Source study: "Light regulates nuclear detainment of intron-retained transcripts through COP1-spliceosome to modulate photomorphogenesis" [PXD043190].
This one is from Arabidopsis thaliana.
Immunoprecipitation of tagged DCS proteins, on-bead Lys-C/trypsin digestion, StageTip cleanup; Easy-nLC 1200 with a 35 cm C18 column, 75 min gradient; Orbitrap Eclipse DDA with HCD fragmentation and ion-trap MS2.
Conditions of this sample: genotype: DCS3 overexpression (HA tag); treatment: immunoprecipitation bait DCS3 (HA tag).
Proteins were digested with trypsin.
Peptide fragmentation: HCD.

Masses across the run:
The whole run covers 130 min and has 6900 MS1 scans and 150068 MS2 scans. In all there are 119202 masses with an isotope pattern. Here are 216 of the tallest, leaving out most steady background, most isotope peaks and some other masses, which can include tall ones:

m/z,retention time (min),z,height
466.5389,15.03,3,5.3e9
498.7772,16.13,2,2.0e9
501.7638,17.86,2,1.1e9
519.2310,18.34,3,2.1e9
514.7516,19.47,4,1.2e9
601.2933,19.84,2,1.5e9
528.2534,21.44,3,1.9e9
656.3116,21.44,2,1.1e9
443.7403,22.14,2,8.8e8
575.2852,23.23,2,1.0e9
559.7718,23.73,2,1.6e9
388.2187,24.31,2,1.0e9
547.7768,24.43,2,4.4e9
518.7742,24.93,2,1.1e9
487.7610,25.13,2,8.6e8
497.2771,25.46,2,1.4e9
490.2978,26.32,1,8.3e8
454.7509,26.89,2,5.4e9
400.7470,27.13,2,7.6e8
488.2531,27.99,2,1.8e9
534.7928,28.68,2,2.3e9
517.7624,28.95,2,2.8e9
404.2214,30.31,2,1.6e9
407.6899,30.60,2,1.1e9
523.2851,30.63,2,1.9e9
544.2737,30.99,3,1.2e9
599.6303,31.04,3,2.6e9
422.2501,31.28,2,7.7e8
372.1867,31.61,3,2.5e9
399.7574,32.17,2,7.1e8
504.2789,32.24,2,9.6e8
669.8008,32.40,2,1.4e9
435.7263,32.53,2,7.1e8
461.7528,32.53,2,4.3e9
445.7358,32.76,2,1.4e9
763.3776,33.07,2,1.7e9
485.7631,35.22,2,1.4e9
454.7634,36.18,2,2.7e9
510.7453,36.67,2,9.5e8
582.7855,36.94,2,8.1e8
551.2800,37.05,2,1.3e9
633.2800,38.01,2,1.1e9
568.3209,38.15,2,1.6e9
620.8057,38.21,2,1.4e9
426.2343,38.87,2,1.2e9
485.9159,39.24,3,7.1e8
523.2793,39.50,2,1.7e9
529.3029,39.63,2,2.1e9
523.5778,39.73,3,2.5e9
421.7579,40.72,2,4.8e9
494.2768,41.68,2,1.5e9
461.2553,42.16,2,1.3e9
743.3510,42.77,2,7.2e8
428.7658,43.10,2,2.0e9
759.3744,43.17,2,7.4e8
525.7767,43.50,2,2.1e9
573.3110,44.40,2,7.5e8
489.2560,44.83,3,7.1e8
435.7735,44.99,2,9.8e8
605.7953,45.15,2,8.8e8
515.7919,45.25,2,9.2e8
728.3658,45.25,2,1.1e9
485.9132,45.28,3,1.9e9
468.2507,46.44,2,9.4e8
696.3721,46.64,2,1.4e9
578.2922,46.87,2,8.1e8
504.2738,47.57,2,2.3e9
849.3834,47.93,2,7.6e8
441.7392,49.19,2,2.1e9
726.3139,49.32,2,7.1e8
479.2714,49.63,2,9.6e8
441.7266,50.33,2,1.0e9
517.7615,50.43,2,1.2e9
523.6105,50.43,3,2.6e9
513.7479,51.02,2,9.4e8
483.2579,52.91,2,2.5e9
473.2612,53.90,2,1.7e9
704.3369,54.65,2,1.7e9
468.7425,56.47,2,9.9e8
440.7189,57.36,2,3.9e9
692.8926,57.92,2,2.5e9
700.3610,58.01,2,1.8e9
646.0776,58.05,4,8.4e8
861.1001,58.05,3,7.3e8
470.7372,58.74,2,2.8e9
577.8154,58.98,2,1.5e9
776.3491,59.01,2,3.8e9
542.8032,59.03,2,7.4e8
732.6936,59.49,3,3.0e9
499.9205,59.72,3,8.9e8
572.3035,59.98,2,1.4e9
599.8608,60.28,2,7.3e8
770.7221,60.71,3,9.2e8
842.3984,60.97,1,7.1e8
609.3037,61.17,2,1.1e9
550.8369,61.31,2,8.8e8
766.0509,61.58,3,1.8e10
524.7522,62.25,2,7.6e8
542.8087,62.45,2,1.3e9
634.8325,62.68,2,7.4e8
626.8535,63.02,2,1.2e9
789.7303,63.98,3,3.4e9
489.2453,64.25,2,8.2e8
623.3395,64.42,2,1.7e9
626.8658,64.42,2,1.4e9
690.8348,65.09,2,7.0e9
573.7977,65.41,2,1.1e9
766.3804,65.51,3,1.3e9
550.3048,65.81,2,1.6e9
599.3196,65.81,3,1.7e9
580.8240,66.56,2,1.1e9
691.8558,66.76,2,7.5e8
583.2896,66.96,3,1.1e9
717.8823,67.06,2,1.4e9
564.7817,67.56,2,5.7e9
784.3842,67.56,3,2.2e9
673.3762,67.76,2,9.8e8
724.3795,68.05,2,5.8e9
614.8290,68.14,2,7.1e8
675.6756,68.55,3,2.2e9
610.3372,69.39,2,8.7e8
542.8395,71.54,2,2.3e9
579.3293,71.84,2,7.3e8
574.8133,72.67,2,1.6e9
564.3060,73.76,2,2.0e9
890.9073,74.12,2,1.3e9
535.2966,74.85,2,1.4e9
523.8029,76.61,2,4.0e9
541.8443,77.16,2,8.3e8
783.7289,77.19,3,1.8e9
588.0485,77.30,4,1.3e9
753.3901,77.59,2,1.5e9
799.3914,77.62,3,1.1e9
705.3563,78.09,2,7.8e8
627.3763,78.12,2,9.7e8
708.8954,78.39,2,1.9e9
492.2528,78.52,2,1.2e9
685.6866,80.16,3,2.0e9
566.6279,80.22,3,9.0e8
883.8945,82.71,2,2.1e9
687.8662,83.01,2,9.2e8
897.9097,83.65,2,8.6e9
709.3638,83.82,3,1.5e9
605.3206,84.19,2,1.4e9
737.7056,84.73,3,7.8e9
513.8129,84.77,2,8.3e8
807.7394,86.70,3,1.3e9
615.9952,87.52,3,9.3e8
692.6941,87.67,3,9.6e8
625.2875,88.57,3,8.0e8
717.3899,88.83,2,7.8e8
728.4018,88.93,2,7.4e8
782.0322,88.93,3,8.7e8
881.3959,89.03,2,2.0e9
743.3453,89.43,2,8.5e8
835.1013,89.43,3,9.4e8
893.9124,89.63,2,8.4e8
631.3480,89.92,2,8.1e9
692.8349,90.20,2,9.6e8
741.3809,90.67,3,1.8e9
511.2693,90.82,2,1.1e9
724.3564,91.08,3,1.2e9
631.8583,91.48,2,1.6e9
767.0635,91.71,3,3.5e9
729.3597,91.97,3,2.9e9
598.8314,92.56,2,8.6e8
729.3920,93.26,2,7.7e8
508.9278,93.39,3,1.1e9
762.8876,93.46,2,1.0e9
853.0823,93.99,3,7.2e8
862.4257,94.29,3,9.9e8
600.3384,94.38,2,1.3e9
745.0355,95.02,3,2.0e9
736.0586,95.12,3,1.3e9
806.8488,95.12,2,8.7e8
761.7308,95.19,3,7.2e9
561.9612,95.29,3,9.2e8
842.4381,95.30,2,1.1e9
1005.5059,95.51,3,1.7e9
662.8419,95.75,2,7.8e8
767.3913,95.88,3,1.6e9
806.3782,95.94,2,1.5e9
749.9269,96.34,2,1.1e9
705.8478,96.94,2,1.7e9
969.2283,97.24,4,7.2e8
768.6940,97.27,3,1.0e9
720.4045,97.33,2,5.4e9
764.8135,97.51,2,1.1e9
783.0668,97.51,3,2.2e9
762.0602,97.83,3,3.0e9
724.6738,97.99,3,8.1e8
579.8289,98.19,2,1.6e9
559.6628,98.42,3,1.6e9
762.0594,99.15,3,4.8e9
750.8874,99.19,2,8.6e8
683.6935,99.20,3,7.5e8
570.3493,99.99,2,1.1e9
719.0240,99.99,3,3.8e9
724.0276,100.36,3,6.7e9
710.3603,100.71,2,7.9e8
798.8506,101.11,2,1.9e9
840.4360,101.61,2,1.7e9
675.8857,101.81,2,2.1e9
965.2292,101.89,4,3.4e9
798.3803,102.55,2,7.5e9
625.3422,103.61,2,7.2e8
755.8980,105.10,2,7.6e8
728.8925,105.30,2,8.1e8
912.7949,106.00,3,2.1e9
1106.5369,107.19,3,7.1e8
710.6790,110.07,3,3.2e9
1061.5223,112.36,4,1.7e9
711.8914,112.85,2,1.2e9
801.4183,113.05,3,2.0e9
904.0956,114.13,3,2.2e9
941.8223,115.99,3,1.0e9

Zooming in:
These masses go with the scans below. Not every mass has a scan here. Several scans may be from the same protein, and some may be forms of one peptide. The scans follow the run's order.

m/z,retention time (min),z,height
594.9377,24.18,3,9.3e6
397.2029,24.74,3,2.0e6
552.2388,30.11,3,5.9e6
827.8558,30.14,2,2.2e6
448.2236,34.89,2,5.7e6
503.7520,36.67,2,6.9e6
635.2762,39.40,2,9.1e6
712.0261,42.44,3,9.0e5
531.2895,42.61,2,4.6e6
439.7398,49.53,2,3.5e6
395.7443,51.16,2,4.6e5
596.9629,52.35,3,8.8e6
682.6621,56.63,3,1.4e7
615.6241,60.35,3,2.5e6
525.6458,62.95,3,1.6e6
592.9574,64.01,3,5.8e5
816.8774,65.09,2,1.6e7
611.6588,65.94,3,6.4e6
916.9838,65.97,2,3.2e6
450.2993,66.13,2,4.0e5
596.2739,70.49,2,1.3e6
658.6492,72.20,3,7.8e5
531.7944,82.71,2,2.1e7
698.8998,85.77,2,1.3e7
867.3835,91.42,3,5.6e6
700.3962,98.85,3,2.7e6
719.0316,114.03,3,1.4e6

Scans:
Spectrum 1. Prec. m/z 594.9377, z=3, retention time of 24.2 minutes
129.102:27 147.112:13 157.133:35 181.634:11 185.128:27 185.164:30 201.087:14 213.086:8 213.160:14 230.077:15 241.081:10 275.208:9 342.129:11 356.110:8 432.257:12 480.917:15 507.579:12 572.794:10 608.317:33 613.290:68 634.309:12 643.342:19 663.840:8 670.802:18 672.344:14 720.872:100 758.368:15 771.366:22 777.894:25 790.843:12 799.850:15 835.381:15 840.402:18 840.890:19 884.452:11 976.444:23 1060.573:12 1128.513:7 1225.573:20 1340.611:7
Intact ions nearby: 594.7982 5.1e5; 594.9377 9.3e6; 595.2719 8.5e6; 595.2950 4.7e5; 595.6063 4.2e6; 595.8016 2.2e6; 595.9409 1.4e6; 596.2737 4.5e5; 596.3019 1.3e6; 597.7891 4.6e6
Best candidate: LAEEDPDEIHDDEKK 99%
Protein: Endoplasmin homolog (HSP90-7, Q9STX5)
Fragment matches: 147.11 [y1 +K]; 275.21 [y2 +K]; 634.31 [y5 +DDE]; 771.37 [y6 +H]; 884.45 [y7 +I]; 1128.51 [y9 +DE]; 1225.57 [y10 +P]; 613.29 [y10^2]; 1340.61 [y11 +D]; 670.80 [y11^2]; 799.85 [y13^2 +EE]; 185.13 [b2 +LA]; 129.10 [y1-H2O]; 790.84 [y13-H2O^2]; 157.13 [a2]; 342.13 [internal-EDP]

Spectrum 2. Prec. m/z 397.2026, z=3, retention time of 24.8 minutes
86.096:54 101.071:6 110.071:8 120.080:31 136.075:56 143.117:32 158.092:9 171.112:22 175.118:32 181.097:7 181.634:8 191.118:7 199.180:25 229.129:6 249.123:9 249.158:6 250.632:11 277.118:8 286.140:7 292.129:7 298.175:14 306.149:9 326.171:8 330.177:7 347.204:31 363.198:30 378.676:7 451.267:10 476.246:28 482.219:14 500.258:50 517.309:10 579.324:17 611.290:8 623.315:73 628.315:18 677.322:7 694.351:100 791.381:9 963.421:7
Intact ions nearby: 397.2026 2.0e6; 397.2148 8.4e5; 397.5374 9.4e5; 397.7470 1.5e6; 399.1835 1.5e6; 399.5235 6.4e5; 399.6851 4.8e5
Best candidate: LLGDYQHSTR 99%
Protein: Polyadenylate-binding protein-interacting protein 11 (CID11, Q9LPI5)
Fragment matches: 175.12 [y1 +R]; 363.20 [y3 +ST]; 500.26 [y4 +H]; 250.63 [y4^2]; 628.32 [y5 +Q]; 791.38 [y6 +Y]; 963.42 [y8 +GD]; 482.22 [y8^2]; 158.09 [y1-NH3]; 611.29 [y5-NH3]; 306.15 [y5-NH3^2]; 199.18 [a2]; 143.12 [internal-LG-CO]; 171.11 [internal-LG]; 286.14 [internal-LGD]; 292.13 [internal-YQ]; 86.10 [immonium L/I]; 101.07 [immonium Q]; 110.07 [immonium H]; 136.08 [immonium Y]

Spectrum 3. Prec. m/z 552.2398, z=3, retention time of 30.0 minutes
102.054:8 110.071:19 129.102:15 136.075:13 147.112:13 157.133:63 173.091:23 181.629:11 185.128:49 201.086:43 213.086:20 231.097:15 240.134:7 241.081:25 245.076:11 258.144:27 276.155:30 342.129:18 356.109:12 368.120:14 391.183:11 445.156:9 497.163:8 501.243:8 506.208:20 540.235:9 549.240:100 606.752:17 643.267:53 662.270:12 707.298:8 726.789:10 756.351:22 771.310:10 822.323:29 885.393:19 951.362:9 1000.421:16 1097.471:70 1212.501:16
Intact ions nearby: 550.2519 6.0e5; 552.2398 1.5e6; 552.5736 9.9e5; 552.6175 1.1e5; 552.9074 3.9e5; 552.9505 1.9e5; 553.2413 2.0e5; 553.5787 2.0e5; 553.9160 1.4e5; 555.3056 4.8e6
Relative to scan 1, this peptide measures about 128.09 Da lighter. Shared peaks include scan 1's b2 and y1. Moved by the same mass: scan 1's y5 to 506.21 (y4 here), y6 to 643.27 (y5 here), y7 to 756.35 (y6 here), y9 to 1000.42 (y8 here), y10 to 1097.47 (y9 here).
Best candidate: LAEEDPDEIHDDEK 99%
Protein: Endoplasmin homolog (HSP90-7, Q9STX5)
Fragment matches: 147.11 [y1 +K]; 276.16 [y2 +E]; 391.18 [y3 +D]; 506.21 [y4 +D]; 643.27 [y5 +H]; 756.35 [y6 +I]; 885.39 [y7 +E]; 1000.42 [y8 +D]; 1097.47 [y9 +P]; 549.24 [y9^2]; 1212.50 [y10 +D]; 606.75 [y10^2]; 771.31 [y13^2 +AEE]; 185.13 [b2 +LA]; 129.10 [y1-H2O]; 258.14 [y2-H2O]; 662.27 [y11-H2O^2]; 726.79 [y12-H2O^2]; 157.13 [a2]; 173.09 [internal-AE-CO]; 201.09 [internal-AE]; 213.09 [internal-DP]; 245.08 [internal-ED]; 342.13 [internal-EDP]; 368.12 [internal-HDD]; 445.16 [internal-AEED]; 497.16 [internal-HDDE]; 707.30 [internal-PDEIHD]; 102.05 [immonium E]; 110.07 [immonium H]

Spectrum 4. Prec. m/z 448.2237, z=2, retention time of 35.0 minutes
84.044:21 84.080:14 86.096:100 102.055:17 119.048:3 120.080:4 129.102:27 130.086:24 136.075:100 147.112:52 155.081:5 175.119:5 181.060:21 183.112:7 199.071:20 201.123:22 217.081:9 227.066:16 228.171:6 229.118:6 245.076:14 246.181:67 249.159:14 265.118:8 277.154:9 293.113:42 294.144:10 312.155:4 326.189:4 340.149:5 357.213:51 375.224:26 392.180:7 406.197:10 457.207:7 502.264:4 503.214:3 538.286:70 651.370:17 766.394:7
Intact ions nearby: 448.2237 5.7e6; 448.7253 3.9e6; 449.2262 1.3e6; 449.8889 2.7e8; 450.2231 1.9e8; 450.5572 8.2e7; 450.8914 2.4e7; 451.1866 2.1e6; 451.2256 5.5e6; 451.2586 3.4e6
Best candidate: EDLYEVK 99%
Protein: Carbamoyl phosphate synthase arginine-specific large chain, chloroplastic (CARB, Q42601)
Fragment matches: 147.11 [y1 +K]; 246.18 [y2 +V]; 375.22 [y3 +E]; 538.29 [y4 +Y]; 651.37 [y5 +L]; 326.19 [y5^2]; 766.39 [y6 +D]; 245.08 [b2 +ED]; 129.10 [y1-H2O]; 130.09 [y1-NH3]; 228.17 [y2-H2O]; 357.21 [y3-H2O]; 227.07 [b2-H2O]; 340.15 [b3-H2O]; 503.21 [b4-H2O]; 102.06 [a1]; 217.08 [a2]; 201.12 [internal-DL-CO]; 229.12 [internal-DL]; 249.16 [internal-LY-CO]; 265.12 [internal-YE-CO]; 277.15 [internal-LY]; 293.11 [internal-YE]; 392.18 [internal-DLY]; 406.20 [internal-LYE]; 84.04 [immonium E-H2O]; 84.08 [immonium K-NH3]; 86.10 [immonium L/I]; 136.08 [immonium Y]

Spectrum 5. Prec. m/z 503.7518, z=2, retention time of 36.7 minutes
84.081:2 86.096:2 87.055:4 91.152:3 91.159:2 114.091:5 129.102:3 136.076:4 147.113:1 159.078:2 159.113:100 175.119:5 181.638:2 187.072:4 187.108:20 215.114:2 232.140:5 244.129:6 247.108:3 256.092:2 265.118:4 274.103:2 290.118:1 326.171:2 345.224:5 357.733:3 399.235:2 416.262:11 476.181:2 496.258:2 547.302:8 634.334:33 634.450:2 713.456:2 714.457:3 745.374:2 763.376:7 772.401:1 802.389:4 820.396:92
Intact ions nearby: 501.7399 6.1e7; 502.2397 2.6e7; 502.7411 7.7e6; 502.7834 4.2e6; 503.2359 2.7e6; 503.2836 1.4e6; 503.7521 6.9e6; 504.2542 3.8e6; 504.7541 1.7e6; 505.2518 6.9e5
Best candidate: SVGESMALGR 99%
Protein: Carbamoyl phosphate synthase arginine-specific large chain, chloroplastic (CARB, Q42601)
Fragment matches: 175.12 [y1 +R]; 232.14 [y2 +G]; 345.22 [y3 +L]; 416.26 [y4 +A]; 547.30 [y5 +M]; 634.33 [y6 +S]; 763.38 [y7 +E]; 820.40 [y8 +G]; 187.11 [b2 +SV]; 244.13 [b3 +G]; 215.11 [y2-NH3]; 399.24 [y4-NH3]; 802.39 [y8-H2O]; 159.11 [a2]; 159.08 [internal-GE-CO]; 187.07 [internal-GE]; 256.09 [internal-GES-H2O]; 274.10 [internal-GES]; 290.12 [internal-SMA]; 86.10 [immonium L/I]

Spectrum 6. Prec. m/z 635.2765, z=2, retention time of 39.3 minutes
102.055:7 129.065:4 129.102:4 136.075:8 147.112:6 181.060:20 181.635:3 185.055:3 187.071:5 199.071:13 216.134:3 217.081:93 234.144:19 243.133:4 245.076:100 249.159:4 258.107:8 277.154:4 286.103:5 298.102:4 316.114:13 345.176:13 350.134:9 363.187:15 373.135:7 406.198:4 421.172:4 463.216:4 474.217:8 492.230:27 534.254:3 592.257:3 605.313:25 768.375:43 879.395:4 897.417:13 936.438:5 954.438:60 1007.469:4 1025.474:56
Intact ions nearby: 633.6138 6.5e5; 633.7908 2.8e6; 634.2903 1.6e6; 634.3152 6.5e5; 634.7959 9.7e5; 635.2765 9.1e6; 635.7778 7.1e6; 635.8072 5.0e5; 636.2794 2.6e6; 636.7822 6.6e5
Best candidate: DEAGEYLEESK 99%
Protein: Endoplasmin homolog (HSP90-7, Q9STX5)
Fragment matches: 147.11 [y1 +K]; 234.14 [y2 +S]; 363.19 [y3 +E]; 492.23 [y4 +E]; 605.31 [y5 +L]; 768.38 [y6 +Y]; 897.42 [y7 +E]; 954.44 [y8 +G]; 1025.47 [y9 +A]; 245.08 [b2 +DE]; 316.11 [b3 +A]; 373.14 [b4 +G]; 129.10 [y1-H2O]; 216.13 [y2-H2O]; 345.18 [y3-H2O]; 474.22 [y4-H2O]; 1007.47 [y9-H2O]; 298.10 [b3-H2O]; 217.08 [a2]; 129.07 [internal-AG]; 187.07 [internal-GE]; 243.13 [internal-LE]; 249.16 [internal-YL-CO]; 258.11 [internal-EAG]; 277.15 [internal-YL]; 350.13 [internal-GEY]; 406.20 [internal-EYL]; 421.17 [internal-AGEY]; 463.22 [internal-GEYL]; 102.06 [immonium E]; 136.08 [immonium Y]

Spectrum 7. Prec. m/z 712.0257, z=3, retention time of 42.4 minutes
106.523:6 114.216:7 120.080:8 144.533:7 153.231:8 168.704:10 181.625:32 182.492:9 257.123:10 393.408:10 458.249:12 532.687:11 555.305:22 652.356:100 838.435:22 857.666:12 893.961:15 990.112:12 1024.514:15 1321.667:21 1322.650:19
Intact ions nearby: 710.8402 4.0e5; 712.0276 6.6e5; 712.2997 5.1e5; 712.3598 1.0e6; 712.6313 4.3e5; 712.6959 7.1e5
Best candidate: TTQQPEKPGSVNSQPPPWR 90%
Protein: Calcium-dependent protein kinase 9 (CPK9, Q38868)
Fragment matches: 458.25 [y3 +PWR]; 555.31 [y4 +P]; 652.36 [y5 +P]; 1321.67 [y12]; 838.44 [y15^2 +PEK]; 893.96 [y16-NH3^2]; 257.12 [internal-QQ]

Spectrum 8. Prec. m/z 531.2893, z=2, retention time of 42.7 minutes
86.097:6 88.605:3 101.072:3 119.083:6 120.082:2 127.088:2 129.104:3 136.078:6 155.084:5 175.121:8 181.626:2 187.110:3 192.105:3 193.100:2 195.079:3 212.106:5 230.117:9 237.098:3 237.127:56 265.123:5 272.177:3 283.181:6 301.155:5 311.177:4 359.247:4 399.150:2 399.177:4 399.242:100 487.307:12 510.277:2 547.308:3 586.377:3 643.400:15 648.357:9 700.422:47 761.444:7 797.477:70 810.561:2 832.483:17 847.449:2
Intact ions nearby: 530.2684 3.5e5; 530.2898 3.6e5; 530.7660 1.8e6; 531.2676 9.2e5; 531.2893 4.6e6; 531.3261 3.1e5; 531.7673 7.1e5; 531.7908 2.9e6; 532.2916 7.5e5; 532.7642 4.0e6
Best candidate: TQAITFQPR 99%
Protein: hypothetical protein (AT9943_LOCUS20000, A0A7G2FDL1)
Fragment matches: 175.12 [y1 +R]; 272.18 [y2 +P]; 547.31 [y4 +FQ]; 648.36 [y5 +T]; 761.44 [y6 +I]; 832.48 [y7 +A]; 230.12 [b2 +TQ]; 301.16 [b3 +A]; 212.11 [b2-H2O]; 86.10 [immonium L/I]; 101.07 [immonium Q]; 120.08 [immonium F]

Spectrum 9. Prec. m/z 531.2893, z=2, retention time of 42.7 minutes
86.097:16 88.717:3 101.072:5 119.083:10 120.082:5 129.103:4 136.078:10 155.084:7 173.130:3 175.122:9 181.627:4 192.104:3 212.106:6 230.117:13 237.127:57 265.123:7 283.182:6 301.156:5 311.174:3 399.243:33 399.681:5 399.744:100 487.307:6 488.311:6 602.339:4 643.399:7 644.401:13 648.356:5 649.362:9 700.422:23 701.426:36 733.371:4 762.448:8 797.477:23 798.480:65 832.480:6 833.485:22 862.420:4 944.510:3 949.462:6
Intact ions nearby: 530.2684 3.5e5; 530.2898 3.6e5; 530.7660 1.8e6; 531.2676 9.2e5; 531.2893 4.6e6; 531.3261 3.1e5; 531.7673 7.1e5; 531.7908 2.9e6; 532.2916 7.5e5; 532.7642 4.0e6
The same precursor as scan 8 and at about the same time. Shared peaks include that scan's b2, b3, y1, y5 and y7.
Best candidate: TQAITFQPR 90%
Protein: hypothetical protein (AT9943_LOCUS20000, A0A7G2FDL1)
Fragment matches: 175.12 [y1 +R]; 648.36 [y5]; 832.48 [y7 +AI]; 230.12 [b2 +TQ]; 301.16 [b3 +A]; 212.11 [b2-H2O]; 86.10 [immonium L/I]; 101.07 [immonium Q]; 120.08 [immonium F]

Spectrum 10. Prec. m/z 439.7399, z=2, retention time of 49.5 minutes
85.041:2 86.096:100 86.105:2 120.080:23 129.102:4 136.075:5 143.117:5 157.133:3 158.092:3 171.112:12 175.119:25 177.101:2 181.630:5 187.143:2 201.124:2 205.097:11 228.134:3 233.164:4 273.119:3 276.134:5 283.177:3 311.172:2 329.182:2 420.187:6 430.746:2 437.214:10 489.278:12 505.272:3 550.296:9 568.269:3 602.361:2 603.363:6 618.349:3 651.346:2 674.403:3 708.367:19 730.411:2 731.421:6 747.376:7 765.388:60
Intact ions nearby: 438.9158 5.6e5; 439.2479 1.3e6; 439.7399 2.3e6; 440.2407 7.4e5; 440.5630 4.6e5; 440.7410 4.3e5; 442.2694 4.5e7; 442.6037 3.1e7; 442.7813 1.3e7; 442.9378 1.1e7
Best candidate: IGGTIFDR 99%
Protein: Protein HOTHEAD (HTH, Q9S746)
Fragment matches: 175.12 [y1 +R]; 437.21 [y3 +FD]; 550.30 [y4 +I]; 651.35 [y5 +T]; 708.37 [y6 +G]; 765.39 [y7 +G]; 171.11 [b2 +IG]; 228.13 [b3 +G]; 329.18 [b4 +T]; 158.09 [y1-NH3]; 273.12 [y2-NH3]; 420.19 [y3-NH3]; 747.38 [y7-H2O]; 311.17 [b4-H2O]; 143.12 [a2]; 86.10 [immonium L/I]; 120.08 [immonium F]

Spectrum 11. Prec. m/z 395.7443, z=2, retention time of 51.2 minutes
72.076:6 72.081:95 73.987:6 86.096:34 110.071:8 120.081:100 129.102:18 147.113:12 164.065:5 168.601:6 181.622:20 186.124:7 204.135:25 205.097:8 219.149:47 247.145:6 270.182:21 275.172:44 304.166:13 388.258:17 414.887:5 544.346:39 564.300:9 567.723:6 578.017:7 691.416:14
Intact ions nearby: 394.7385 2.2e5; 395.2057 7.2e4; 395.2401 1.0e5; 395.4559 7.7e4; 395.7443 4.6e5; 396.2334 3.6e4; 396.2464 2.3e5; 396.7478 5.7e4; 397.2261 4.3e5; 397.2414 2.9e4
Best candidate: VFGVLAGK 99%
Protein: Enhanced ethylene response protein 5 (EER5, Q8GWE6)
Fragment matches: 147.11 [y1 +K]; 204.14 [y2 +G]; 275.17 [y3 +A]; 388.26 [y4 +L]; 544.35 [y6 +GV]; 691.42 [y7 +F]; 247.15 [b2 +VF]; 304.17 [b3 +G]; 129.10 [y1-H2O]; 186.12 [y2-H2O]; 219.15 [a2]; 205.10 [internal-FG]; 270.18 [internal-GVL]; 72.08 [immonium V]; 86.10 [immonium L/I]; 120.08 [immonium F]

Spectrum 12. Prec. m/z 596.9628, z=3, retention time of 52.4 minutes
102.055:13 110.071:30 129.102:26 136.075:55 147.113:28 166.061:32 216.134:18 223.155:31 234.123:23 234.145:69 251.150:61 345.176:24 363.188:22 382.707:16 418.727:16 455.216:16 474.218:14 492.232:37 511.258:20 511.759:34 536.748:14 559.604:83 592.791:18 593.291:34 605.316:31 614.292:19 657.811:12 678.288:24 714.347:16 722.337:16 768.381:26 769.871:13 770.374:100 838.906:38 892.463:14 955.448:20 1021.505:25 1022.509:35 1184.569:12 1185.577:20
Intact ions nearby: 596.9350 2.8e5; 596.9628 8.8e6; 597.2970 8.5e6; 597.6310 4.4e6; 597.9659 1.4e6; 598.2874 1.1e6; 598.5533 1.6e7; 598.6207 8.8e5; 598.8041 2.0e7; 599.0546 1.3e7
Against scan 6, the neutral mass is about 519.33 Da heavier. Recurring here: scan 6's y1, y2, y3, y4, y5 and y6. Moved by the same mass: scan 6's b4 to 892.46 (b8 here).
Best candidate: LHLRDEAGEYLEESK 99%
Protein: Endoplasmin homolog (HSP90-7, Q9STX5)
Fragment matches: 147.11 [y1 +K]; 234.15 [y2 +S]; 363.19 [y3 +E]; 492.23 [y4 +E]; 605.32 [y5 +L]; 768.38 [y6 +Y]; 769.87 [y13^2]; 251.15 [b2 +LH]; 382.71 [b6^2]; 892.46 [b8 +AG]; 1021.51 [b9 +E]; 511.26 [b9^2]; 1184.57 [b10 +Y]; 592.79 [b10^2]; 129.10 [y1-H2O]; 216.13 [y2-H2O]; 345.18 [y3-H2O]; 474.22 [y4-H2O]; 223.16 [a2]; 102.06 [immonium E]; 110.07 [immonium H]; 136.08 [immonium Y]

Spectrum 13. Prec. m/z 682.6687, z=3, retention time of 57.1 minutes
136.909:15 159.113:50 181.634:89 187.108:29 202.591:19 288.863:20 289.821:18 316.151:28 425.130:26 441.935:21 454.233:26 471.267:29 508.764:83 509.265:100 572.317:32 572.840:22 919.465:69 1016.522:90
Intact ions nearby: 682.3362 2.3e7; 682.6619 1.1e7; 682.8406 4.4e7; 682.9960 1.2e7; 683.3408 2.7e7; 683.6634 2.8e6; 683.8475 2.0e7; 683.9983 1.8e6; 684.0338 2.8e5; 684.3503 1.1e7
Best candidate: SVEVGVTNQDPPSYTPQAR via the M+1 peak 90%
Protein: Calcium-dependent protein kinase 9 (CPK9, Q38868)
Fragment matches: 471.27 [y4]; 572.32 [y5 +T]; 919.47 [y8 +PSY]; 1016.52 [y9 +P]; 508.76 [y9^2]; 187.11 [b2 +SV]; 316.15 [b3 +E]; 454.23 [b5-H2O]; 159.11 [a2]; 509.27 [y9^2+i]

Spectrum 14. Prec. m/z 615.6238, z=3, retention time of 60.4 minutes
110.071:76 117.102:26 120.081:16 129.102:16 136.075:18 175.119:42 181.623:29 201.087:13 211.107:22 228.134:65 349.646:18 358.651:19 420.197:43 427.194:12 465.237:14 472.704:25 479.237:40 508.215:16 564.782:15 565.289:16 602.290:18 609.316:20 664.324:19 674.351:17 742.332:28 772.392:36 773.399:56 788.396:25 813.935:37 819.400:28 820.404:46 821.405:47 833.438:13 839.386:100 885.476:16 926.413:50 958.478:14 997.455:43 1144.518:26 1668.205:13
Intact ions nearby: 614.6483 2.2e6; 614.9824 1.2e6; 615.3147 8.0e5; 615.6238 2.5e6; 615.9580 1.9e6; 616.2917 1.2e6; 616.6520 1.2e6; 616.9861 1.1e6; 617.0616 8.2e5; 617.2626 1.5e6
Best candidate: VQLDGTSFASPPHSMDR 99%
Protein: hypothetical protein (AT9943_LOCUS20000, A0A7G2FDL1)
Fragment matches: 175.12 [y1 +R]; 508.22 [y4 +SMD]; 742.33 [y6 +PH]; 839.39 [y7 +P]; 420.20 [y7^2]; 926.41 [y8 +S]; 997.46 [y9 +A]; 1144.52 [y10 +F]; 228.13 [b2 +VQ]; 211.11 [b2-NH3]; 110.07 [immonium H]; 120.08 [immonium F]

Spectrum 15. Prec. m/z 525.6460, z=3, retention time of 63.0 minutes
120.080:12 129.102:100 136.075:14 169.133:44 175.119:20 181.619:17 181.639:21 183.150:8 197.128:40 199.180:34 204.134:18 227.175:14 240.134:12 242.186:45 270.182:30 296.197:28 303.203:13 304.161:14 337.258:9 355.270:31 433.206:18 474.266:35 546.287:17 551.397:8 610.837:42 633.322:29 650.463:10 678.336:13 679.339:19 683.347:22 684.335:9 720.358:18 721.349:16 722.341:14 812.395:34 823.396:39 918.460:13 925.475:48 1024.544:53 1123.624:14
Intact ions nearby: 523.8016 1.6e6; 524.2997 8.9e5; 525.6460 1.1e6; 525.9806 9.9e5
Best candidate: LKIPVVLENEHVGK 99%
Protein: Protein HOTHEAD (HTH, Q9S746)
Fragment matches: 204.13 [y2 +GK]; 303.20 [y3 +V]; 683.35 [y6 +NEH]; 812.40 [y7 +E]; 925.48 [y8 +L]; 1024.54 [y9 +V]; 1123.62 [y10 +V]; 610.84 [y11^2 +P]; 242.19 [b2 +LK]; 355.27 [b3 +I]; 551.40 [b5 +PV]; 650.46 [b6 +V]; 129.10 [y1-H2O]; 337.26 [b3-H2O]; 169.13 [b3-H2O^2]; 296.20 [internal-PVV]

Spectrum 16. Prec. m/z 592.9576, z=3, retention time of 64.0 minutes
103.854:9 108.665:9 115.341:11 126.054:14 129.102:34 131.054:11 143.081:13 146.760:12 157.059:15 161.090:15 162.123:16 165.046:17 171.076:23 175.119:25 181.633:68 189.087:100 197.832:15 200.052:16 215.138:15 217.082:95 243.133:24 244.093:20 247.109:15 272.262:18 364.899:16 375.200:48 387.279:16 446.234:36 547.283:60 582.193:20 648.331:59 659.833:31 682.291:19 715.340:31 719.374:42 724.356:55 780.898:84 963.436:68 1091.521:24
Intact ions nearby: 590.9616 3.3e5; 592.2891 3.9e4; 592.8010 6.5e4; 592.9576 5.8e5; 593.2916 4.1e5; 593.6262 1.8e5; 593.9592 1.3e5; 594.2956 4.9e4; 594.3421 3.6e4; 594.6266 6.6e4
Best candidate: SELENLKDEATTAAER 99%
Protein: Coiled-coil domain-containing protein SCD2 (SCD2, Q8RWD5)
Fragment matches: 175.12 [y1 +R]; 375.20 [y3 +AE]; 446.23 [y4 +A]; 547.28 [y5 +T]; 648.33 [y6 +T]; 719.37 [y7 +A]; 963.44 [y9 +DE]; 1091.52 [y10 +K]; 659.83 [y12^2 +NL]; 724.36 [y13^2 +E]; 780.90 [y14^2 +L]; 217.08 [b2 +SE]; 715.34 [y13-H2O^2]; 189.09 [a2]; 143.08 [internal-AA]; 215.14 [internal-EL-CO]; 243.13 [internal-EL]; 244.09 [internal-EN]

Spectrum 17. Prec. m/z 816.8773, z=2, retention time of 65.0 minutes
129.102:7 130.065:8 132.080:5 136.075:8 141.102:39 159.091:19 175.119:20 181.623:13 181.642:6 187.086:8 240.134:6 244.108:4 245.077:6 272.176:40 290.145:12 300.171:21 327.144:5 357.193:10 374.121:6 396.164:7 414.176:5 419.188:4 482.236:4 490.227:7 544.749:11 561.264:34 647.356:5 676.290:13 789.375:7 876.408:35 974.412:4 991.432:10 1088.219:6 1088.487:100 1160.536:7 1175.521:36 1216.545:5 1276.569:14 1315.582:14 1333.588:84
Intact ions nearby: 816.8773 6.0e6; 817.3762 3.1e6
Best candidate: IWGTSPDSIDAAEDR 99%
Protein: Carbamoyl phosphate synthase arginine-specific large chain, chloroplastic (CARB, Q42601)
Fragment matches: 175.12 [y1 +R]; 290.15 [y2 +D]; 419.19 [y3 +E]; 490.23 [y4 +A]; 561.26 [y5 +A]; 676.29 [y6 +D]; 789.38 [y7 +I]; 876.41 [y8 +S]; 991.43 [y9 +D]; 1088.49 [y10 +P]; 544.75 [y10^2]; 1175.52 [y11 +S]; 1276.57 [y12 +T]; 1333.59 [y13 +G]; 300.17 [b2 +IW]; 357.19 [b3 +G]; 974.41 [y9-NH3]; 1315.58 [y13-H2O]; 272.18 [a2]; 244.11 [internal-WG]; 245.08 [internal-ED]; 159.09 [immonium W]

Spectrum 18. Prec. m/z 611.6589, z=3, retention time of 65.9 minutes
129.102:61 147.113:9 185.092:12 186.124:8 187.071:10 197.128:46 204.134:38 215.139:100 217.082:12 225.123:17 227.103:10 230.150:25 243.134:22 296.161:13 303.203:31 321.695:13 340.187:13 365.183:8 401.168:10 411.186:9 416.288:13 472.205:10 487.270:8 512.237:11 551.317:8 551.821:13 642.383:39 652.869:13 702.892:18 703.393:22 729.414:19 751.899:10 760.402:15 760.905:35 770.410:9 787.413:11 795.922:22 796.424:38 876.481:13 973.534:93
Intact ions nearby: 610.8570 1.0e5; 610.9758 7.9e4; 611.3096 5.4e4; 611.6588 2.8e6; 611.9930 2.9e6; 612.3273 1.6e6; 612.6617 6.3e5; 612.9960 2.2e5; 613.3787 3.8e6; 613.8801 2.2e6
Best candidate: ELADTTTKPFSPEIVGK 99%
Protein: Carbamoyl phosphate synthase arginine-specific large chain, chloroplastic (CARB, Q42601)
Fragment matches: 147.11 [y1 +K]; 204.13 [y2 +G]; 303.20 [y3 +V]; 416.29 [y4 +I]; 642.38 [y6 +PE]; 321.70 [y6^2]; 729.41 [y7 +S]; 876.48 [y8 +F]; 973.53 [y9 +P]; 487.27 [y9^2]; 551.32 [y10^2 +K]; 702.89 [y13^2 +TTT]; 760.40 [y14^2 +D]; 795.92 [y15^2 +A]; 243.13 [b2 +EL]; 129.10 [y1-H2O]; 186.12 [y2-H2O]; 751.90 [y14-NH3^2]; 787.41 [y15-NH3^2]; 225.12 [b2-H2O]; 296.16 [b3-H2O]; 411.19 [b4-H2O]; 512.24 [b5-H2O]; 215.14 [a2]; 185.09 [internal-SP]; 187.07 [internal-AD]; 217.08 [internal-DT]; 227.10 [internal-PE]; 230.15 [internal-TK]; 340.19 [internal-PEI]; 703.39 [y13^2+i]; 796.42 [y15^2+i]

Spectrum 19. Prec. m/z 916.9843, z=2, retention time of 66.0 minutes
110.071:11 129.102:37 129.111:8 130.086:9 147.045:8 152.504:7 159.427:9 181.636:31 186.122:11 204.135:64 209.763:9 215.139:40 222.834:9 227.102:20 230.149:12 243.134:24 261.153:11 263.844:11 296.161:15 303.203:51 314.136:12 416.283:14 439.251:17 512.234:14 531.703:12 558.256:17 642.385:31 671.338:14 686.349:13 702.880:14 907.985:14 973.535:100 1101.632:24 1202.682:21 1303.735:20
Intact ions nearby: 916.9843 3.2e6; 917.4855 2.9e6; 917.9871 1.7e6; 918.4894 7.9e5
Same neutral mass as scan 18, at another charge and at about the same time. Recurring here: that scan's b2, y2, y3, y4, y6 and y9.
Best candidate: ELADTTTKPFSPEIVGK 99%
Protein: Carbamoyl phosphate synthase arginine-specific large chain, chloroplastic (CARB, Q42601)
Fragment matches: 204.14 [y2 +GK]; 303.20 [y3 +V]; 416.28 [y4 +I]; 642.39 [y6 +PE]; 973.54 [y9 +PFS]; 1101.63 [y10 +K]; 1202.68 [y11 +T]; 1303.74 [y12 +T]; 243.13 [b2 +EL]; 129.10 [y1-H2O]; 130.09 [y1-NH3]; 186.12 [y2-H2O]; 296.16 [b3-H2O]; 512.23 [b5-H2O]; 215.14 [a2]; 907.99 [p-H2O^2]; 227.10 [internal-PE]; 230.15 [internal-TK]; 314.14 [internal-SPE]; 558.26 [internal-PFSPE]; 671.34 [internal-PFSPEI]

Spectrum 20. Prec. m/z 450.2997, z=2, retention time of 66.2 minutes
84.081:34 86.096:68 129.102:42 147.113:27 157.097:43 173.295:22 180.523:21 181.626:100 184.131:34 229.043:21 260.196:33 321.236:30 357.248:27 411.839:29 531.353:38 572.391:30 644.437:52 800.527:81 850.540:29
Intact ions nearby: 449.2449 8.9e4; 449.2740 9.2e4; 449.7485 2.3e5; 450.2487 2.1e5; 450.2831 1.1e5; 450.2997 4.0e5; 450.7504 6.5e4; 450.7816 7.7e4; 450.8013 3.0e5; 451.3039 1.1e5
Best candidate: VGVLTAVIK 95%
Protein: ETHYLENE INSENSITIVE 3-like 1 protein (EIL1, Q9SLH0) (or a close relative)
Fragment matches: 147.11 [y1 +K]; 260.20 [y2 +I]; 531.35 [y5 +TAV]; 644.44 [y6 +L]; 800.53 [y8 +GV]; 157.10 [b2 +VG]; 129.10 [a2]; 84.08 [immonium K-NH3]; 86.10 [immonium L/I]

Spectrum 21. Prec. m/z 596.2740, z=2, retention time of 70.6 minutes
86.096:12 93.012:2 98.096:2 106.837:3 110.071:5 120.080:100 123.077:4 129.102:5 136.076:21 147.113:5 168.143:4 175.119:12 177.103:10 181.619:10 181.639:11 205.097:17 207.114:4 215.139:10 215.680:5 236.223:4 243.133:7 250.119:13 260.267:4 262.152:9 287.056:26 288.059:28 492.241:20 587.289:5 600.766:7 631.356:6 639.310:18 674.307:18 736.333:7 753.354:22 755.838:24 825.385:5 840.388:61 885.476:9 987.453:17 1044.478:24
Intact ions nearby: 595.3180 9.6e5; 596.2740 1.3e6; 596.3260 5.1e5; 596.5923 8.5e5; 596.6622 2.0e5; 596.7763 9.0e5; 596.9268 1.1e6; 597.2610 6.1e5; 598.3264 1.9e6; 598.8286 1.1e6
Best candidate: FGFSNFTESR 99%
Protein: hypothetical protein (AT9943_LOCUS20000, A0A7G2FDL1)
Fragment matches: 175.12 [y1 +R]; 262.15 [y2 +S]; 492.24 [y4 +TE]; 639.31 [y5 +F]; 753.35 [y6 +N]; 840.39 [y7 +S]; 987.45 [y8 +F]; 1044.48 [y9 +G]; 205.10 [b2 +FG]; 736.33 [y6-NH3]; 177.10 [a2]; 120.08 [immonium F]

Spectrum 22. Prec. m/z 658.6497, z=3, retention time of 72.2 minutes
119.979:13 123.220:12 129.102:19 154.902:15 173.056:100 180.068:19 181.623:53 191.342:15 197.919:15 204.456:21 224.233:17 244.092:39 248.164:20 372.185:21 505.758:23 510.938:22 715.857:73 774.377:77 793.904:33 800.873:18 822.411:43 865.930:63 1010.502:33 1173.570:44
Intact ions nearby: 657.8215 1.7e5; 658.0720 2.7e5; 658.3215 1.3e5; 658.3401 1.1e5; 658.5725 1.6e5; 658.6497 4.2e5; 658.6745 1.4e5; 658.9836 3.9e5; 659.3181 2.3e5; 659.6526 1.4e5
Best candidate: DGASGGVASVYHVGPEGWTK 90%
Protein: Proteasome subunit beta type-5-A (PBE1, O23717)
Fragment matches: 248.16 [y2 +TK]; 774.38 [y7]; 1010.50 [y9 +HV]; 505.76 [y9^2]; 1173.57 [y10 +Y]; 715.86 [y13^2 +ASV]; 793.90 [y15^2 +GV]; 822.41 [y16^2 +G]; 865.93 [y17^2 +S]; 173.06 [b2 +DG]; 244.09 [b3 +A]; 129.10 [y1-H2O]

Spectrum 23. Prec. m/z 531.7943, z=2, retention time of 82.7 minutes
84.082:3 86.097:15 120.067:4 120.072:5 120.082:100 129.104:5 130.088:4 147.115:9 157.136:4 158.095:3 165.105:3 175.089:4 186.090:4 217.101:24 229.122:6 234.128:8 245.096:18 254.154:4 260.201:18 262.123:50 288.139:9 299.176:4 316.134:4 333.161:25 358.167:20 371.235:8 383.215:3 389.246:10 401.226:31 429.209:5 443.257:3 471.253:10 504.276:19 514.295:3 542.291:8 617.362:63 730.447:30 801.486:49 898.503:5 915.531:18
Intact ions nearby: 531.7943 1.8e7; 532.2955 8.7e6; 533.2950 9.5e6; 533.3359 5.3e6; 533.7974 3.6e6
Best candidate: FNAILDELK 99%
Protein: Carbamoyl phosphate synthase arginine-specific large chain, chloroplastic (CARB, Q42601)
Fragment matches: 147.12 [y1 +K]; 260.20 [y2 +L]; 389.25 [y3 +E]; 504.28 [y4 +D]; 617.36 [y5 +L]; 730.45 [y6 +I]; 801.49 [y7 +A]; 915.53 [y8 +N]; 262.12 [b2 +FN]; 333.16 [b3 +A]; 129.10 [y1-H2O]; 130.09 [y1-NH3]; 371.24 [y3-H2O]; 898.50 [y8-NH3]; 245.10 [b2-NH3]; 316.13 [b3-NH3]; 234.13 [a2]; 158.10 [internal-NA-CO]; 186.09 [internal-NA]; 229.12 [internal-LD]; 299.18 [internal-NAI]; 358.17 [internal-LDE]; 471.25 [internal-ILDE]; 84.08 [immonium K-NH3]; 86.10 [immonium L/I]; 120.08 [immonium F]

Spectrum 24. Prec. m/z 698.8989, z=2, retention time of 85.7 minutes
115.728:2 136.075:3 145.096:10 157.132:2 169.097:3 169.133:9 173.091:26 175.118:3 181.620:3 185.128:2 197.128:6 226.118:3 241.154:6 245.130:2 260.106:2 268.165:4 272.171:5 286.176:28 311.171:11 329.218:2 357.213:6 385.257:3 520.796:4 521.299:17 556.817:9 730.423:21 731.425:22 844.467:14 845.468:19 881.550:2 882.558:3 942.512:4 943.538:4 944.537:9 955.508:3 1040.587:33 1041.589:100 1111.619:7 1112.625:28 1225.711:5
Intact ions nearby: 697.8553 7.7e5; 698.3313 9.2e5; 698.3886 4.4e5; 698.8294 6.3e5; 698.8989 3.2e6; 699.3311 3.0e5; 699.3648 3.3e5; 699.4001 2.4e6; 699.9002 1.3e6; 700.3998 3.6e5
Best candidate: TAIAPVNPTFLPR 99%
Protein: Polyadenylate-binding protein-interacting protein 11 (CID11, Q9LPI5) (or a close relative)
Fragment matches: 175.12 [y1 +R]; 272.17 [y2 +P]; 385.26 [y3 +L]; 730.42 [y6 +PTF]; 844.47 [y7 +N]; 943.54 [y8 +V]; 1040.59 [y9 +P]; 520.80 [y9^2]; 1111.62 [y10 +A]; 173.09 [b2 +TA]; 286.18 [b3 +I]; 357.21 [b4 +A]; 268.17 [b3-H2O]; 145.10 [a2]; 329.22 [a4]; 311.17 [internal-PVN]

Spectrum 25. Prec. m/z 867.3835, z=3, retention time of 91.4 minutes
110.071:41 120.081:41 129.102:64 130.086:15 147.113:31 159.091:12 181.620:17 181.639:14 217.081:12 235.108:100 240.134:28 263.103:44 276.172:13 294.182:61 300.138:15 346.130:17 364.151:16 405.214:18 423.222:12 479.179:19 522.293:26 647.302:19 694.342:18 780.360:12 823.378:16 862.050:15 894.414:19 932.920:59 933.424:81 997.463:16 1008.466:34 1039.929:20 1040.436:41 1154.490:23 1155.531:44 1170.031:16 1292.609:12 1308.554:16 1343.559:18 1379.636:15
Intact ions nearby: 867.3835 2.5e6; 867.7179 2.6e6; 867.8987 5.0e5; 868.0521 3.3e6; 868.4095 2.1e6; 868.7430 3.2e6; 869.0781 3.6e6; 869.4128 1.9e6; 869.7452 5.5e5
Best candidate: DFTDEKPMAWSHFNAEGDVEFK 99%
Protein: Endoplasmin homolog (HSP90-7, Q9STX5)
Fragment matches: 147.11 [y1 +K]; 294.18 [y2 +F]; 423.22 [y3 +E]; 522.29 [y4 +V]; 694.34 [y6 +GD]; 823.38 [y7 +E]; 894.41 [y8 +A]; 1008.47 [y9 +N]; 1155.53 [y10 +F]; 1379.64 [y12 +SH]; 932.92 [y16^2]; 263.10 [b2 +DF]; 364.15 [b3 +T]; 479.18 [b4 +D]; 1308.55 [b11]; 1039.93 [b18^2]; 129.10 [y1-H2O]; 130.09 [y1-NH3]; 276.17 [y2-H2O]; 405.21 [y3-H2O]; 235.11 [a2]; 217.08 [internal-TD]; 300.14 [internal-PMA]; 110.07 [immonium H]; 120.08 [immonium F]; 159.09 [immonium W]; 933.42 [y16^2+i]; 1040.44 [b18^2+i]

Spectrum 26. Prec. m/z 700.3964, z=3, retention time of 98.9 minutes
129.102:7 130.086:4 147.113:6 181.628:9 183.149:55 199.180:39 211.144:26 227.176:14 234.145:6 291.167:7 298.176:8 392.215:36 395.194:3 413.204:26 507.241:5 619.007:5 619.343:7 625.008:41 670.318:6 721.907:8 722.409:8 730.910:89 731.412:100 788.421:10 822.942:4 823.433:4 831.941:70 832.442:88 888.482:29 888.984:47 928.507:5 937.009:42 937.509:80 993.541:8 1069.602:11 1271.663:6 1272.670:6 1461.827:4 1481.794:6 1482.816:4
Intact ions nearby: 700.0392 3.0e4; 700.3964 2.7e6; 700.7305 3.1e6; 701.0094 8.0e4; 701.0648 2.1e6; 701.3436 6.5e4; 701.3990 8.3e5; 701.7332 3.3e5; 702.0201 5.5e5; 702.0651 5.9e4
Best candidate: LLPLSDPTLRPLIYDTGSK 99%
Protein: hypothetical protein (AT9943_LOCUS20000, A0A7G2FDL1)
Fragment matches: 147.11 [y1 +K]; 234.15 [y2 +S]; 291.17 [y3 +G]; 392.22 [y4 +T]; 507.24 [y5 +D]; 730.91 [y13^2]; 788.42 [y14^2 +D]; 831.94 [y15^2 +S]; 888.48 [y16^2 +L]; 937.01 [y17^2 +P]; 625.01 [y17^3]; 227.18 [b2 +LL]; 129.10 [y1-H2O]; 130.09 [y1-NH3]; 721.91 [y13-H2O^2]; 822.94 [y15-H2O^2]; 823.43 [y15-NH3^2]; 199.18 [a2]; 183.15 [internal-LP-CO]; 211.14 [internal-LP]; 298.18 [internal-PLS]; 413.20 [internal-PLSD]; 722.41 [y13-H2O^2+i]; 731.41 [y13^2+i]; 832.44 [y15^2+i]; 888.98 [y16^2+i]; 937.51 [y17^2+i]

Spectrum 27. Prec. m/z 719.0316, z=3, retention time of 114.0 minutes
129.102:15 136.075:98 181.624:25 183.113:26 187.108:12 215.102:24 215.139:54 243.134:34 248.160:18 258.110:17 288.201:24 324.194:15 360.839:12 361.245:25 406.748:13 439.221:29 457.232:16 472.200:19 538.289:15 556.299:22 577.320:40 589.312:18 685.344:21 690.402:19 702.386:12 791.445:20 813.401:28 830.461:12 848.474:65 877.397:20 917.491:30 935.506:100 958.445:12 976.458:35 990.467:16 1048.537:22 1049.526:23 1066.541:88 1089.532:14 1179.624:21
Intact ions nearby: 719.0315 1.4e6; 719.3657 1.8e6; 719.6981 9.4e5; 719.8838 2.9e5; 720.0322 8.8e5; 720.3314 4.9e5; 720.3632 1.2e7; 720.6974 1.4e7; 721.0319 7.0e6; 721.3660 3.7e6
Best candidate: ELVDVEQYLMSGTLSEITK 99%
Protein: Carbamoyl phosphate synthase arginine-specific large chain, chloroplastic (CARB, Q42601)
Fragment matches: 248.16 [y2 +TK]; 361.25 [y3 +I]; 577.32 [y5 +SE]; 690.40 [y6 +L]; 791.45 [y7 +T]; 848.47 [y8 +G]; 935.51 [y9 +S]; 1066.54 [y10 +M]; 1179.62 [y11 +L]; 243.13 [b2 +EL]; 457.23 [b4 +VD]; 556.30 [b5 +V]; 685.34 [b6 +E]; 813.40 [b7 +Q]; 976.46 [b8 +Y]; 1089.53 [b9 +L]; 129.10 [y1-H2O]; 830.46 [y8-H2O]; 917.49 [y9-H2O]; 1048.54 [y10-H2O]; 1049.53 [y10-NH3]; 324.19 [b3-H2O]; 439.22 [b4-H2O]; 538.29 [b5-H2O]; 958.45 [b8-H2O]; 215.14 [a2]; 187.11 [internal-VD-CO]; 215.10 [internal-VD]; 258.11 [internal-EQ]; 136.08 [immonium Y]

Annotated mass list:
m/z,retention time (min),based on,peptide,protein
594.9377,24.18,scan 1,LAEEDPDEIHDDEKK,HSP90-7
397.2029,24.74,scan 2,LLGDYQHSTR,CID11
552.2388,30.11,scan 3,LAEEDPDEIHDDEK,HSP90-7
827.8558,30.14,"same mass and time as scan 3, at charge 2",LAEEDPDEIHDDEK,HSP90-7
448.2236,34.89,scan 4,EDLYEVK,CARB
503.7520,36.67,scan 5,SVGESMALGR,CARB
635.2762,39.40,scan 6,DEAGEYLEESK,HSP90-7
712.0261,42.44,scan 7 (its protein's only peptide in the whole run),TTQQPEKPGSVNSQPPPWR,CPK9 (rests on one peptide)
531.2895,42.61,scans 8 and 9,TQAITFQPR,hypothetical protein (A0A7G2FDL1)
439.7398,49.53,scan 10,IGGTIFDR,HTH
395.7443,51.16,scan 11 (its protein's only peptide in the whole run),VFGVLAGK,EER5 (rests on one peptide)
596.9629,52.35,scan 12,LHLRDEAGEYLEESK,HSP90-7
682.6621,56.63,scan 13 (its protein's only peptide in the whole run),SVEVGVTNQDPPSYTPQAR via the M+1 peak,CPK9 (rests on one peptide)
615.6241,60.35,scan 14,VQLDGTSFASPPHSMDR,hypothetical protein (A0A7G2FDL1)
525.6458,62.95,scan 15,LKIPVVLENEHVGK,HTH
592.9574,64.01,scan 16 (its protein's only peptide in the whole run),SELENLKDEATTAAER,SCD2 (rests on one peptide)
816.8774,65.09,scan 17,IWGTSPDSIDAAEDR,CARB
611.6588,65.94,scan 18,ELADTTTKPFSPEIVGK,CARB
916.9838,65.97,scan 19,ELADTTTKPFSPEIVGK,CARB
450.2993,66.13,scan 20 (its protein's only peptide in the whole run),VGVLTAVIK,EIL1 (or a close relative) (rests on one peptide)
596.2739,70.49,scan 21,FGFSNFTESR,hypothetical protein (A0A7G2FDL1)
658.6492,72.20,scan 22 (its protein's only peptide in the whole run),DGASGGVASVYHVGPEGWTK,PBE1 (rests on one peptide)
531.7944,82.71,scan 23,FNAILDELK,CARB
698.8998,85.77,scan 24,TAIAPVNPTFLPR,CID11 (or a close relative)
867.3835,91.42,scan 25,DFTDEKPMAWSHFNAEGDVEFK,HSP90-7
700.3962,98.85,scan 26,LLPLSDPTLRPLIYDTGSK,hypothetical protein (A0A7G2FDL1)
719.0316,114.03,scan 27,ELVDVEQYLMSGTLSEITK,CARB

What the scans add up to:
- Scans 1, 3, 6, 12 and 25: 5 peptides of Endoplasmin homolog (HSP90-7, Q9STX5). These scans cover residues 250-264, 370-391 and 482-496 of its 823 residues.
- Scans 2 and 24: 2 peptides of Polyadenylate-binding protein-interacting protein 11 (CID11, Q9LPI5). These scans cover residues 248-260 and 302-311 of its 358 residues. 1 of the peptides could also come from a close relative.
- Scans 4, 5, 17, 18, 19, 23 and 27: 6 peptides of Carbamoyl phosphate synthase arginine-specific large chain, chloroplastic (CARB, Q42601). These scans cover residues 78-94, 471-480, 559-584, 764-778 and 781-789 of its 1187 residues.
- Scans 7 and 13: 2 peptides of Calcium-dependent protein kinase 9 (CPK9, Q38868). These scans cover residues 23-60 of its 541 residues.
- Scans 8, 9, 14, 21 and 26: 4 peptides of hypothetical protein (AT9943_LOCUS20000, A0A7G2FDL1). These scans cover residues 1810-1819, 2804-2820, 3310-3318 and 3729-3747 of its 4241 residues.
- Scans 10 and 15: 2 peptides of Protein HOTHEAD (HTH, Q9S746). These scans cover residues 216-223 and 316-329 of its 594 residues.